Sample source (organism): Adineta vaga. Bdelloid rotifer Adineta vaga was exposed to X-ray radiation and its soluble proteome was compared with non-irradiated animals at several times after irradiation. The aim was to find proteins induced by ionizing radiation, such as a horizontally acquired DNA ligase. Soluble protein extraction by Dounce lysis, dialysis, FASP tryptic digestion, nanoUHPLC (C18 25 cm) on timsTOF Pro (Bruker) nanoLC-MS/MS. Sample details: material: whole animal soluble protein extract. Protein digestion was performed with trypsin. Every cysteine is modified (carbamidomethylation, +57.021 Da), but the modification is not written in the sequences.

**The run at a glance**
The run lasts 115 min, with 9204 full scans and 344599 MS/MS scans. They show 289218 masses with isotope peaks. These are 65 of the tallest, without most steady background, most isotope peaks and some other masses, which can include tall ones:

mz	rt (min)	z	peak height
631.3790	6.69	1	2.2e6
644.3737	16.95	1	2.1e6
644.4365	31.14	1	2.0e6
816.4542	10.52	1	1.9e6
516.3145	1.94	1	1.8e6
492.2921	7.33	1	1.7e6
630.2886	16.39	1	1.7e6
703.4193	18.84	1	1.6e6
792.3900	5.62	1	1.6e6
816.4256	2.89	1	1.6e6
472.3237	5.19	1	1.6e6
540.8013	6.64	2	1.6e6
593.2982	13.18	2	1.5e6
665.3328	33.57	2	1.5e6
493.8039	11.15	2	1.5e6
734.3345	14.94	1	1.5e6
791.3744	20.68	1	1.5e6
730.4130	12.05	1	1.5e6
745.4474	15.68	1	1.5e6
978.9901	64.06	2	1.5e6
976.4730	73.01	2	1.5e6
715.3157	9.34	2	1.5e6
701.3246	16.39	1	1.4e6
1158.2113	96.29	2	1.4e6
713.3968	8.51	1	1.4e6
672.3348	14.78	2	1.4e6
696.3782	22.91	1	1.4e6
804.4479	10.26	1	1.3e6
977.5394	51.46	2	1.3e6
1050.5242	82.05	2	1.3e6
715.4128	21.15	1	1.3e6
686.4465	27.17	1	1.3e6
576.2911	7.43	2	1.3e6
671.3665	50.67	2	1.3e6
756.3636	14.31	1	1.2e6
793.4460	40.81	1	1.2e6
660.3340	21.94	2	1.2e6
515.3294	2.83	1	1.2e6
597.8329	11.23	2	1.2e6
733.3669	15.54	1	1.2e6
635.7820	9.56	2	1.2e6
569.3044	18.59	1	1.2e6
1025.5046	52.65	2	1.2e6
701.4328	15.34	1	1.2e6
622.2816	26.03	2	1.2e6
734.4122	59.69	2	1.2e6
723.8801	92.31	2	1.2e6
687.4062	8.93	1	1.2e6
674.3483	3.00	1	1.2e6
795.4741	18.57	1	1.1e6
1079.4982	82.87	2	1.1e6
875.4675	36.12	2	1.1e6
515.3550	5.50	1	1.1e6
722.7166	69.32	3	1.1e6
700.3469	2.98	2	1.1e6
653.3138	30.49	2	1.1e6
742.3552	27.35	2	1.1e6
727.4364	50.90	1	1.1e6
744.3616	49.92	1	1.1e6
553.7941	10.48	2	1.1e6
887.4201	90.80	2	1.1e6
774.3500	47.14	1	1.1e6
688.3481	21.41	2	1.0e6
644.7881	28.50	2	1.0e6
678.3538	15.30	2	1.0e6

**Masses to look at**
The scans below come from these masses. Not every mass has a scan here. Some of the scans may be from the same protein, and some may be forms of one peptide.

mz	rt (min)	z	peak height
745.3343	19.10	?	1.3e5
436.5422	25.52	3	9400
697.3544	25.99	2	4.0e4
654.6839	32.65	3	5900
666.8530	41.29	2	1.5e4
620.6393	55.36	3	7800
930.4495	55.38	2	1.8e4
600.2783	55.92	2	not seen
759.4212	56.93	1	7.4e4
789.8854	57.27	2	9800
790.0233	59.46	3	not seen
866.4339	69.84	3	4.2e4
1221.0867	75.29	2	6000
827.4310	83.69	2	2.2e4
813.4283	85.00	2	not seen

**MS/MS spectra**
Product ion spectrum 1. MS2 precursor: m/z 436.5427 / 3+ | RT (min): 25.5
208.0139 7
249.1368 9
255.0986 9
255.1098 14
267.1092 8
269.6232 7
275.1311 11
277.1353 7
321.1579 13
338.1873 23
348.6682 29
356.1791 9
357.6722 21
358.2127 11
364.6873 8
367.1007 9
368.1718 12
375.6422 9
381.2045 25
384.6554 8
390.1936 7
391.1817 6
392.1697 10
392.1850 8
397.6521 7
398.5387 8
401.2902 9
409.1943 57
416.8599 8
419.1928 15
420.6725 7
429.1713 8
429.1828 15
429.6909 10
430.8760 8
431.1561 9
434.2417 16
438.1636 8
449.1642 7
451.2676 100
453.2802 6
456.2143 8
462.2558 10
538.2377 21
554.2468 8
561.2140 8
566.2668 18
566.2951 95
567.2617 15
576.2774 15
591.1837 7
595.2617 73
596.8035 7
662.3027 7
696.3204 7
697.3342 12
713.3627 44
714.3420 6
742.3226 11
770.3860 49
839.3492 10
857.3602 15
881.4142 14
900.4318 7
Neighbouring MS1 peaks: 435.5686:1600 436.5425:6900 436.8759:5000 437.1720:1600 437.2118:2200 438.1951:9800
Candidate: DRHEGFDLYR [0.90]; or DRHEGFDIYR [0.10]
Peak labels, assuming the first: y2+ at 338.1873, y3+ at 451.2676, y4+ at 566.2951, y5+ at 713.3627, y6+ at 770.3860, y9++ at 596.8035, b3+ at 409.1943, b4+ at 538.2377, b4++ at 269.6232, b5+ at 595.2617, b6+ at 742.3226, b7+ at 857.3602, b7++ at 429.1828, b9++ at 567.2617, y2-NH3+ at 321.1579, y3-NH3+ at 434.2417, y5-NH3++ at 348.6682, y7-H2O+ at 881.4142, b2-NH3+ at 255.1098, b3-H2O+ at 391.1817, b3-NH3+ at 392.1697, b7-H2O+ at 839.3492, b7-NH3++ at 420.6725, a3+ at 381.2045, internal HE at 267.1092, internal DLY at 392.1850

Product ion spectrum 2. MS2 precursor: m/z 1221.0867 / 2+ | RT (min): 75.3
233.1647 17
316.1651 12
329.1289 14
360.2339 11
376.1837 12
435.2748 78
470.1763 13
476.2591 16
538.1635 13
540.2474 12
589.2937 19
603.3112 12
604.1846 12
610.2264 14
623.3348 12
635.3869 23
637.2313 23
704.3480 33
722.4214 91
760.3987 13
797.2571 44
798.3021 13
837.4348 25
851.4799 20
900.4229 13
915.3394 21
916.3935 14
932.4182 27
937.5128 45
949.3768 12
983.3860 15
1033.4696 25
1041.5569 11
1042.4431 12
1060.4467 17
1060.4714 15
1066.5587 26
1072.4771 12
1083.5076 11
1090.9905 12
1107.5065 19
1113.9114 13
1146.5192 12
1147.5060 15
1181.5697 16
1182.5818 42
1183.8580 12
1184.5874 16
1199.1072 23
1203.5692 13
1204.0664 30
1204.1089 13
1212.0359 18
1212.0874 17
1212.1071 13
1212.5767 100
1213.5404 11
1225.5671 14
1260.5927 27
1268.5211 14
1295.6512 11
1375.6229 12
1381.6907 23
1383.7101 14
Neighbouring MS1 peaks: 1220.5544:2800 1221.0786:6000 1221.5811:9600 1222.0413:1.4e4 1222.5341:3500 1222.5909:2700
Candidate: FLVDNNNDQSVDESQTSILFR [0.90]
Peak labels: y3+ at 435.2748, y5+ at 635.3869, y12+ at 1381.6907, y19++ at 1090.9905, b3+ at 360.2339, b5+ at 589.2937, b8+ at 932.4182, b9+ at 1060.4714, b10+ at 1147.5060, b9-H2O+ at 1042.4431, a2+ at 233.1647, precursor-H2O++ at 1212.0874, precursor-NH3++ at 1212.5767

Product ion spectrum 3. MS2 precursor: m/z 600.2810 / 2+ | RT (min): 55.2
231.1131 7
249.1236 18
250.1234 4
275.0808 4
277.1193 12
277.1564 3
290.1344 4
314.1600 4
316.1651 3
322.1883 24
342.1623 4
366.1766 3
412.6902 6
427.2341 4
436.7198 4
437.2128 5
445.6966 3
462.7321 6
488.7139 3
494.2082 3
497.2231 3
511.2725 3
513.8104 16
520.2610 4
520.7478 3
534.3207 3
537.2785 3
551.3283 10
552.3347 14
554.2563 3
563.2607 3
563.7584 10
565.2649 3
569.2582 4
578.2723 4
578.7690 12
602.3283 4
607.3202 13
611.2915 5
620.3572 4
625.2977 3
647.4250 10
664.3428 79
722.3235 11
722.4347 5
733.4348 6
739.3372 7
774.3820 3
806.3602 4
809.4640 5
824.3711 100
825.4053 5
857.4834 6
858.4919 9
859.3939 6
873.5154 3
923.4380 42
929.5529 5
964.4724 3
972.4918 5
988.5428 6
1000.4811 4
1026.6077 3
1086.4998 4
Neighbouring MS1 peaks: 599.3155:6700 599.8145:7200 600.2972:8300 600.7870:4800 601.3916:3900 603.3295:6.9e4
Candidate: EFVCGGLDFR [0.99]
Peak labels: y2+ at 322.1883, y3+ at 437.2128, y5+ at 607.3202, y6+ at 664.3428, y7+ at 824.3711, y7++ at 412.6902, y8+ at 923.4380, b2+ at 277.1193, y7-H2O+ at 806.3602, a2+ at 249.1236, internal CGG at 275.0808

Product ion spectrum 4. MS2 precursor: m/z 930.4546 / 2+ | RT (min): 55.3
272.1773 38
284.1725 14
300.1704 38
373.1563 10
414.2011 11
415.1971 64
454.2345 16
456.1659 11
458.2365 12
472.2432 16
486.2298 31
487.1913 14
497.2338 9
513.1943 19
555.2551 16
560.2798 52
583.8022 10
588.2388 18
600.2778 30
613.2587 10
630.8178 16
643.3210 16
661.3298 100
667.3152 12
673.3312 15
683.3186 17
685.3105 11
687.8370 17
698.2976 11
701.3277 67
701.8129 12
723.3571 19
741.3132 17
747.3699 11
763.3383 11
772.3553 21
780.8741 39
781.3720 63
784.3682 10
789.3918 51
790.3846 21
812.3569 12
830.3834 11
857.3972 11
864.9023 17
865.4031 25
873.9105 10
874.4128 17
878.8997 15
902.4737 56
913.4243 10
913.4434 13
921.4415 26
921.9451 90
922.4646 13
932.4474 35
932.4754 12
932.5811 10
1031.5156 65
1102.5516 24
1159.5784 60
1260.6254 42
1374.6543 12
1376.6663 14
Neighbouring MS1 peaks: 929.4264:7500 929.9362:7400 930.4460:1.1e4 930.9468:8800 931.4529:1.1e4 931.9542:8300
Candidate: LWDANTGAELQTFEHK [0.99]
Peak labels: y2+ at 284.1725, y4+ at 560.2798, y5+ at 661.3298, y6+ at 789.3918, y7+ at 902.4737, y8+ at 1031.5156, y9+ at 1102.5516, y10+ at 1159.5784, y11+ at 1260.6254, y11++ at 630.8178, y12+ at 1374.6543, y12++ at 687.8370, y13++ at 723.3571, y14++ at 780.8741, y15++ at 873.9105, b2+ at 300.1704, b3+ at 415.1971, b4+ at 486.2298, b5+ at 600.2778, b6+ at 701.3277, b15++ at 857.3972, y5-H2O+ at 643.3210, y6-NH3+ at 772.3553, y15-H2O++ at 864.9023, y15-NH3++ at 865.4031, b6-H2O+ at 683.3186, b7-NH3+ at 741.3132, b8-NH3+ at 812.3569, a2+ at 272.1773, a4+ at 458.2365, a6+ at 673.3312, precursor-H2O++ at 921.4415, precursor-NH3++ at 921.9451, internal ELQT at 472.2432, internal WDAN at 487.1913, y14++ 13C at 781.3720, y15++ 13C at 874.4128

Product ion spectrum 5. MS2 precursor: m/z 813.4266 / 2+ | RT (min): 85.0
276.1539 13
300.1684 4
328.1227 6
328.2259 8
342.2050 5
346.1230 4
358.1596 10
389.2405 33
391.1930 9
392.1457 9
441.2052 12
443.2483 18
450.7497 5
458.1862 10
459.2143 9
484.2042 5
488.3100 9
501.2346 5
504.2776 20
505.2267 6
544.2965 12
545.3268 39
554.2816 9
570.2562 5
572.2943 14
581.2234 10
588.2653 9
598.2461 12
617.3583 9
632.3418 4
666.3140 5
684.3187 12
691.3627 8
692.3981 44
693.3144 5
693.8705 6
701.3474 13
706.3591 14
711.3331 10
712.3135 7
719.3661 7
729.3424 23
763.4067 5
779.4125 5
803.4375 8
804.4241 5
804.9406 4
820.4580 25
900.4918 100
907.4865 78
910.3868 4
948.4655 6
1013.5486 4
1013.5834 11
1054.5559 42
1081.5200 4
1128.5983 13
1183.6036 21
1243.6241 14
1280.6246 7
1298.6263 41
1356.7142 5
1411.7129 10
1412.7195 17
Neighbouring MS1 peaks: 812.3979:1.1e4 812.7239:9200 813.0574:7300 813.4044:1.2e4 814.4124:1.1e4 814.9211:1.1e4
Candidate: TLIDEFSQFGVIEK [0.99]
Peak labels: y2+ at 276.1539, y3+ at 389.2405, y4+ at 488.3100, y5+ at 545.3268, y6+ at 692.3981, y7+ at 820.4580, y8+ at 907.4865, y9+ at 1054.5559, y10+ at 1183.6036, y11+ at 1298.6263, y12+ at 1411.7129, y12++ at 706.3591, b3+ at 328.2259, b4+ at 443.2483, b5+ at 572.2943, b6+ at 719.3661, b9+ at 1081.5200, y7-NH3+ at 803.4375, y11-H2O+ at 1280.6246, b5-H2O+ at 554.2816, b6-H2O+ at 701.3474, a5+ at 544.2965, a6+ at 691.3627, precursor-H2O++ at 804.4241, internal LID at 342.2050, internal IDE at 358.1596, internal DEF at 392.1457, internal IDEF at 505.2267

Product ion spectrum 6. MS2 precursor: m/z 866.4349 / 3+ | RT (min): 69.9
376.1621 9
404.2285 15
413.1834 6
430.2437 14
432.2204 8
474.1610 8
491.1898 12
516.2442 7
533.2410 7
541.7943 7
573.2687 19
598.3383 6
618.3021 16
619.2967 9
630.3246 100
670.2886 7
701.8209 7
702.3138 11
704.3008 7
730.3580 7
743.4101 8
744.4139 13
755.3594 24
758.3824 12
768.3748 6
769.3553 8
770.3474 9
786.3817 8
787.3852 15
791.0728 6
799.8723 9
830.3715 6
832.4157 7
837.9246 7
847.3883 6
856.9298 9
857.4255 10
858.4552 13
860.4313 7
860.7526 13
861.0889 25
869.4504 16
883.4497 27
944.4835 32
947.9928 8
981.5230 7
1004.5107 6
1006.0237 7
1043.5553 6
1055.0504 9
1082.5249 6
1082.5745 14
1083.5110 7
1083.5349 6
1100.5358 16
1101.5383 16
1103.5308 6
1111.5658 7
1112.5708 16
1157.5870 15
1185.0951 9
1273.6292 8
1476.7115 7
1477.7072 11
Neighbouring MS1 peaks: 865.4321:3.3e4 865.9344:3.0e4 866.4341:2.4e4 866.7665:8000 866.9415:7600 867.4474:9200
Candidate: KNFDVNKPDDTQLTLLHWAADR [0.90]
Peak labels: y4+ at 432.2204, y5+ at 618.3021, y6+ at 755.3594, y8+ at 981.5230, y9+ at 1082.5745, y9++ at 541.7943, y10++ at 598.3383, b12++ at 701.8209, b13++ at 758.3824, b18++ at 1083.5349, b15-NH3++ at 856.9298, precursor-H2O+++ at 860.4313, precursor-NH3+++ at 860.7526, b15-NH3++ 13C at 857.4255, precursor-NH3+++ 13C at 861.0889

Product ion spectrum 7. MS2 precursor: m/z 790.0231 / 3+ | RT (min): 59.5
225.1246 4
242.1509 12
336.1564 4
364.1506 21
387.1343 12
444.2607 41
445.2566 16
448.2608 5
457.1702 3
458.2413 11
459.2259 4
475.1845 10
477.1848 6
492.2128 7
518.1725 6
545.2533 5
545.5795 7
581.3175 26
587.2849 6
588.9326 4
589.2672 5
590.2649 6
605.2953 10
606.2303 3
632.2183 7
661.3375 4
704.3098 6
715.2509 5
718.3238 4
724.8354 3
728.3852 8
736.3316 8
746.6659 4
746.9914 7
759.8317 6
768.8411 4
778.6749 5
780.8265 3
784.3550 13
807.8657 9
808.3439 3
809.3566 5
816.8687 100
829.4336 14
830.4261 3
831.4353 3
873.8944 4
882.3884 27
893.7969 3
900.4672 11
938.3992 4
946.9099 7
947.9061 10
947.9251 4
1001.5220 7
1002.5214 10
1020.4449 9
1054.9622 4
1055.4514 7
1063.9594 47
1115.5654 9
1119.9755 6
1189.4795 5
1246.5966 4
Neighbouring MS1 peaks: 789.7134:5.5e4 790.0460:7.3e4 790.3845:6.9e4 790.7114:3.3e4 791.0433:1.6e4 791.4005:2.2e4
Candidate: LQSFEMPCEMNTATFHPTAR [0.99]
Peak labels: y4+ at 444.2607, y5+ at 581.3175, y6+ at 728.3852, y7+ at 829.4336, y8+ at 900.4672, y9+ at 1001.5220, y10+ at 1115.5654, y11+ at 1246.5966, y14++ at 816.8687, y15++ at 882.3884, y16++ at 946.9099, y17++ at 1020.4449, y18++ at 1063.9594, b2+ at 242.1509, b5+ at 605.2953, b6+ at 736.3316, y13-NH3++ at 759.8317, y14-H2O++ at 807.8657, y16-NH3++ at 938.3992, y18-H2O++ at 1054.9622, y18-NH3++ at 1055.4514, b2-NH3+ at 225.1246, b4-H2O+ at 458.2413, b4-NH3+ at 459.2259, b5-H2O+ at 587.2849, b6-H2O+ at 718.3238, precursor-NH3+++ at 784.3550, internal SFE at 364.1506, internal PCE at 387.1343, internal QSFE at 492.2128, internal EMPC at 518.1725, internal PCEMN at 632.2183

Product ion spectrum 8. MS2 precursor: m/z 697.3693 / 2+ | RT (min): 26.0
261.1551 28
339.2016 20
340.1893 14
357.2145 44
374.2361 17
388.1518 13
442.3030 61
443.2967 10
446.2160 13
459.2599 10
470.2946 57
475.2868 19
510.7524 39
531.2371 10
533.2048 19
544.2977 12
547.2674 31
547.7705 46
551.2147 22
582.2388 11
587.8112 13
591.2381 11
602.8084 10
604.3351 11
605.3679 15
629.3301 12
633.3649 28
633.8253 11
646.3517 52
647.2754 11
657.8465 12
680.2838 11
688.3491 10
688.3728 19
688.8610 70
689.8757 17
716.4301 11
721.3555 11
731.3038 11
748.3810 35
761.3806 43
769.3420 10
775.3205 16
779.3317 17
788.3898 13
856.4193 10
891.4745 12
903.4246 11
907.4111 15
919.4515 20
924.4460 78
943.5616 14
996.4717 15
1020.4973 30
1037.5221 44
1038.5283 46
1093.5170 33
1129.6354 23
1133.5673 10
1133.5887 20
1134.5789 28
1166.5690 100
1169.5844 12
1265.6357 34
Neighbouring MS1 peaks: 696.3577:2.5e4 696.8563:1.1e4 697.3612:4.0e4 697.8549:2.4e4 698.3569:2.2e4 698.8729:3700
Candidate: KVEIYDGNTLNK [0.99]
Peak labels: y2+ at 261.1551, y3+ at 374.2361, y4+ at 475.2868, y6+ at 646.3517, y7+ at 761.3806, y8+ at 924.4460, y9+ at 1037.5221, y10+ at 1166.5690, y11+ at 1265.6357, b3+ at 357.2145, b4+ at 470.2946, b5+ at 633.3649, b6+ at 748.3810, b8+ at 919.4515, b9+ at 1020.4973, b9++ at 510.7524, b10+ at 1133.5887, y6-NH3+ at 629.3301, y8-NH3+ at 907.4111, b3-H2O+ at 339.2016, b3-NH3+ at 340.1893, b7-NH3+ at 788.3898, a4+ at 442.3030, a5+ at 605.3679, precursor-H2O++ at 688.3728, precursor-NH3++ at 688.8610, y9+ 13C at 1038.5283

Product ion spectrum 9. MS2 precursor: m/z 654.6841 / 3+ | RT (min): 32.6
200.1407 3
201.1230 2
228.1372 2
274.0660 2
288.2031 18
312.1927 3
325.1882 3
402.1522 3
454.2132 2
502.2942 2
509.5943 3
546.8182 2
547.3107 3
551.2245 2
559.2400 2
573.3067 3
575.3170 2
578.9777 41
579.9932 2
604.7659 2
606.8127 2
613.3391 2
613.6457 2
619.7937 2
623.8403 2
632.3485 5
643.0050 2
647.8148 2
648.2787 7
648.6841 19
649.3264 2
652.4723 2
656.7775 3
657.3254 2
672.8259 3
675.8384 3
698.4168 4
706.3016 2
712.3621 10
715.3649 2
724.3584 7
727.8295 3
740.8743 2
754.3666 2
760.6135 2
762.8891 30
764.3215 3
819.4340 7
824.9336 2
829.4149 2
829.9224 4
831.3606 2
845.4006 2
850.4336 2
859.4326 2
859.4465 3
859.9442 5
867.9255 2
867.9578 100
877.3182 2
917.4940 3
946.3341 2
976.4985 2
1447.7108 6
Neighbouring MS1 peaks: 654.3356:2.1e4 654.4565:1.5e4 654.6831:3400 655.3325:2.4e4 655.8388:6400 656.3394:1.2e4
Candidate: QVPITCNGHTRPVVDLR [0.99]
Peak labels: y2+ at 288.2031, y4+ at 502.2942, y6+ at 698.4168, y9++ at 546.8182, y10++ at 575.3170, y11++ at 632.3485, y12++ at 712.3621, y13++ at 762.8891, y14++ at 819.4340, y15++ at 867.9578, y15+++ at 578.9777, y16++ at 917.4940, b2+ at 228.1372, b3+ at 325.1882, y11-NH3++ at 623.8403, y13-NH3++ at 754.3666, y15-NH3++ at 859.4465, b12-NH3++ at 672.8259, b15-NH3++ at 829.4149, a2+ at 200.1407, precursor-H2O+++ at 648.6841, internal PIT at 312.1927, b15-NH3++ 13C at 829.9224, y15-NH3++ 13C at 859.9442

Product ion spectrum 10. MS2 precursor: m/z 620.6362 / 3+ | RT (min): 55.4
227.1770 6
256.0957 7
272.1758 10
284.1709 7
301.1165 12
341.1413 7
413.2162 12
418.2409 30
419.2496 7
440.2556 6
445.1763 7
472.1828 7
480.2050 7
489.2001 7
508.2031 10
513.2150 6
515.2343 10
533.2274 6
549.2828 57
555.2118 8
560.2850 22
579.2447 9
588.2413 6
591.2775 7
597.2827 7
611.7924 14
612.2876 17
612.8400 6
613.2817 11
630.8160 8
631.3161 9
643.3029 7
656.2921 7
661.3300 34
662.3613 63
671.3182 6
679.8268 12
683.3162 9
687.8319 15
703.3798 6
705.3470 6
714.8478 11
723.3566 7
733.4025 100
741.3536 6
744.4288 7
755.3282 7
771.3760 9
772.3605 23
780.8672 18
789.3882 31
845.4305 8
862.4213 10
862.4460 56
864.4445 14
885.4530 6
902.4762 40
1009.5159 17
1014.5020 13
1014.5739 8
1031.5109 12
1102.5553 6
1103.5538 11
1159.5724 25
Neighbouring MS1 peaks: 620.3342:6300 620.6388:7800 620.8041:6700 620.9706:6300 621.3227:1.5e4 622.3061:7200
Same neutral mass as scan 4, at another charge and at about the same time. Shared peaks include scan 4's y7+, y8+, y9+, y10+, y11++, y12++, y13++ and y14++.
Candidate: LWDANTGAELQTFEHK [0.99]
Peak labels: y2+ at 284.1709, y3+ at 413.2162, y4+ at 560.2850, y5+ at 661.3300, y6+ at 789.3882, y7+ at 902.4762, y8+ at 1031.5109, y9+ at 1102.5553, y10+ at 1159.5724, y11++ at 630.8160, y12++ at 687.8319, y13++ at 723.3566, y14++ at 780.8672, y6-H2O+ at 771.3760, y6-NH3+ at 772.3605, y7-NH3+ at 885.4530, y8-NH3+ at 1014.5020, y13-NH3++ at 714.8478, b6-H2O+ at 683.3162, a2+ at 272.1758, internal DAN at 301.1165, y11++ 13C at 631.3161

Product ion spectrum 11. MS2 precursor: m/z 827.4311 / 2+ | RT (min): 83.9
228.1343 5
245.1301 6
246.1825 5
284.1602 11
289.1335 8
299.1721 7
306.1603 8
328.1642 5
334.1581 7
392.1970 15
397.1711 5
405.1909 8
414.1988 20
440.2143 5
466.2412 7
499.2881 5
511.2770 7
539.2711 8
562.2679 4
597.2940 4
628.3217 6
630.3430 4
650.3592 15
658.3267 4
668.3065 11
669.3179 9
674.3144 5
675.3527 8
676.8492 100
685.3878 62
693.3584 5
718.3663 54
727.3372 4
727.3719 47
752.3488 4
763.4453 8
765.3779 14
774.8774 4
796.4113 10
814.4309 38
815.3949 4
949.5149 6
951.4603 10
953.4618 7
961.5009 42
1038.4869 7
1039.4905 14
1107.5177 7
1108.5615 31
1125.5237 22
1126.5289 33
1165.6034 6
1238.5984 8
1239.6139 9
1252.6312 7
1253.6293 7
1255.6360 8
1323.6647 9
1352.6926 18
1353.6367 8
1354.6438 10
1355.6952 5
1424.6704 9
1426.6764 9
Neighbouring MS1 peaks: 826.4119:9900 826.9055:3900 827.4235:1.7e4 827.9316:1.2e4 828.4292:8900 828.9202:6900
Candidate: ISTPFFFEPNLDVK [0.99]
Peak labels: y2+ at 246.1825, y6+ at 685.3878, y7+ at 814.4309, y8+ at 961.5009, y9+ at 1108.5615, y10+ at 1255.6360, y10++ at 628.3217, y11+ at 1352.6926, y11++ at 676.8492, y12++ at 727.3719, b6+ at 693.3584, y7-H2O+ at 796.4113, y10-NH3+ at 1238.5984, y12-H2O++ at 718.3663, b3-H2O+ at 284.1602, b6-H2O+ at 675.3527, b8-H2O+ at 951.4603, internal NL at 228.1343, internal PF at 245.1301, internal PFF at 392.1970, internal PNLD at 440.2143, internal PFFFE at 668.3065

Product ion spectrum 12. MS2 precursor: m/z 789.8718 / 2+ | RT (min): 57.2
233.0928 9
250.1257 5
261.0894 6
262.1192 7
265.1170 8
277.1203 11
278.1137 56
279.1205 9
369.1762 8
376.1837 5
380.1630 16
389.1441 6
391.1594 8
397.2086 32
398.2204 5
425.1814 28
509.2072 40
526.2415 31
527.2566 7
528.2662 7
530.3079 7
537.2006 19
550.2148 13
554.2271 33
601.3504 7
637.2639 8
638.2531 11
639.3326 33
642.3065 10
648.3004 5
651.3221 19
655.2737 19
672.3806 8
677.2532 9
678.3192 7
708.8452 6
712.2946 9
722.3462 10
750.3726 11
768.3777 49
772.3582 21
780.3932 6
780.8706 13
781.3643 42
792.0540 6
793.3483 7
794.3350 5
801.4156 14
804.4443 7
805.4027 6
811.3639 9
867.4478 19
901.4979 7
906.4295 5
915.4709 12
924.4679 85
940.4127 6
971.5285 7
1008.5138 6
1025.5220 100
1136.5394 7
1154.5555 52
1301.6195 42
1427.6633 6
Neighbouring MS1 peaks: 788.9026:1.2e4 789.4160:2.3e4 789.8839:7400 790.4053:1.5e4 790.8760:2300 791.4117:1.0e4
Candidate: YNFETGVELESYK [0.99]
Peak labels: y3+ at 397.2086, y5+ at 639.3326, y6+ at 768.3777, y7+ at 867.4478, y8+ at 924.4679, y9+ at 1025.5220, y10+ at 1154.5555, y11+ at 1301.6195, y11++ at 651.3221, b2+ at 278.1137, b3+ at 425.1814, b4+ at 554.2271, b5+ at 655.2737, b6+ at 712.2946, b7+ at 811.3639, b8+ at 940.4127, y6-H2O+ at 750.3726, y6-NH3++ at 376.1837, y10-H2O+ at 1136.5394, y11-H2O++ at 642.3065, b2-NH3+ at 261.0894, b4-NH3+ at 537.2006, b5-H2O+ at 637.2639, b5-NH3+ at 638.2531, b7-H2O+ at 793.3483, b7-NH3+ at 794.3350, precursor-H2O++ at 780.8706, precursor-NH3++ at 781.3643, internal NF at 262.1192, internal FE at 277.1203, internal NFE at 391.1594

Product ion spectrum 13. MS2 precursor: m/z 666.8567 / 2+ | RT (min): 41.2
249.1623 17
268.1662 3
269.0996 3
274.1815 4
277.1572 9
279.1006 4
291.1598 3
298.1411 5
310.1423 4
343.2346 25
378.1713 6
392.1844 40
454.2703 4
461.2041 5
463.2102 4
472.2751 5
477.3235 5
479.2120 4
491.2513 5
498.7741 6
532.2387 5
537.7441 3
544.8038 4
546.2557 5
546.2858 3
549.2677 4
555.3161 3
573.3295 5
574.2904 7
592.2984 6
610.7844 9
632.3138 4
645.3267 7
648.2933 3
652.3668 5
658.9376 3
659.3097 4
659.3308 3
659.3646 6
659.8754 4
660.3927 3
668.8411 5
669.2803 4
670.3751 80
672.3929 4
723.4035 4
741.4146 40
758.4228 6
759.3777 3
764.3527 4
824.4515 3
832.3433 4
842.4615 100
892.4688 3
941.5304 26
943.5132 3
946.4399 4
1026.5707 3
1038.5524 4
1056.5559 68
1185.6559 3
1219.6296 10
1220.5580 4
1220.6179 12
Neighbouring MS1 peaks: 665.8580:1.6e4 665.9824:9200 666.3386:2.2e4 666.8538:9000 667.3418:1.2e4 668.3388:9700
Candidate: IYDVTAPTEPVK [0.99]
Peak labels: y3+ at 343.2346, y4+ at 472.2751, y5+ at 573.3295, y6+ at 670.3751, y7+ at 741.4146, y8+ at 842.4615, y9+ at 941.5304, y10+ at 1056.5559, y11+ at 1219.6296, b2+ at 277.1572, b3+ at 392.1844, b4+ at 491.2513, b5+ at 592.2984, y4-H2O+ at 454.2703, y5-H2O+ at 555.3161, y6-H2O+ at 652.3668, y7-H2O+ at 723.4035, y8-H2O+ at 824.4515, y10-H2O+ at 1038.5524, b5-H2O+ at 574.2904, b6-H2O+ at 645.3267, a2+ at 249.1623, internal YDVT at 479.2120

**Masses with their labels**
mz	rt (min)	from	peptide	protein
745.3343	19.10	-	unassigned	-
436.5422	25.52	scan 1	DRHEGFDLYR	Fe2OG dioxygenase domain-containing protein (A0A813U6Q0)
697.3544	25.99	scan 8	KVEIYDGNTLNK	Serine-threonine kinase receptor-associated protein (A0A814ZFS6)
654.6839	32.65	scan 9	QVPITCNGHTRPVVDLR	Serine-threonine kinase receptor-associated protein (A0A814ZFS6)
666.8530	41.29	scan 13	IYDVTAPTEPVK	a variant or close relative of Serine-threonine kinase receptor-associated protein (A0A814ZFS6)
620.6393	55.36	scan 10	LWDANTGAELQTFEHK	Serine-threonine kinase receptor-associated protein (A0A814ZFS6)
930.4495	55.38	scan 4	LWDANTGAELQTFEHK	Serine-threonine kinase receptor-associated protein (A0A814ZFS6)
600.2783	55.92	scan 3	EFVCGGLDFR	Serine-threonine kinase receptor-associated protein (A0A814ZFS6)
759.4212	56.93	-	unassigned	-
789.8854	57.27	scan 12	YNFETGVELESYK	Serine-threonine kinase receptor-associated protein (A0A814ZFS6)
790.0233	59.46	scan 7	LQSFEMPCEMNTATFHPTAR	Serine-threonine kinase receptor-associated protein (A0A814ZFS6)
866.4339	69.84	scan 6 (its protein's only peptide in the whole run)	KNFDVNKPDDTQLTLLHWAADR	Acyl-CoA-binding domain-containing protein 6 (A0A814IHQ6) (rests on one peptide)
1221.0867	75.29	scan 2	FLVDNNNDQSVDESQTSILFR	Nucleoporin NUP35 (A0A815G0T9)
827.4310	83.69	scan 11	ISTPFFFEPNLDVK	Fe2OG dioxygenase domain-containing protein (A0A813U6Q0)
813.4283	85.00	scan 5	TLIDEFSQFGVIEK	Nucleoporin NUP35 (A0A815G0T9)

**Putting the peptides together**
- Scans 1 and 11: 2 peptides of Fe2OG dioxygenase domain-containing protein (BJG266_LOCUS6394, A0A813U6Q0, Adineta steineri). These scans cover residues 142-151 and 341-354 of its 385 residues.
- Scans 2 and 5: 2 peptides of Nucleoporin NUP35 (EDS130_LOCUS11382, A0A815G0T9, Adineta ricciae). These scans cover residues 45-65 and 160-173 of its 256 residues.
- Scans 3, 4, 7, 8, 9, 10, 12 and 13: 7 peptides of Serine-threonine kinase receptor-associated protein (EDS130_LOCUS31680, A0A814ZFS6, Adineta ricciae) or of its close relatives.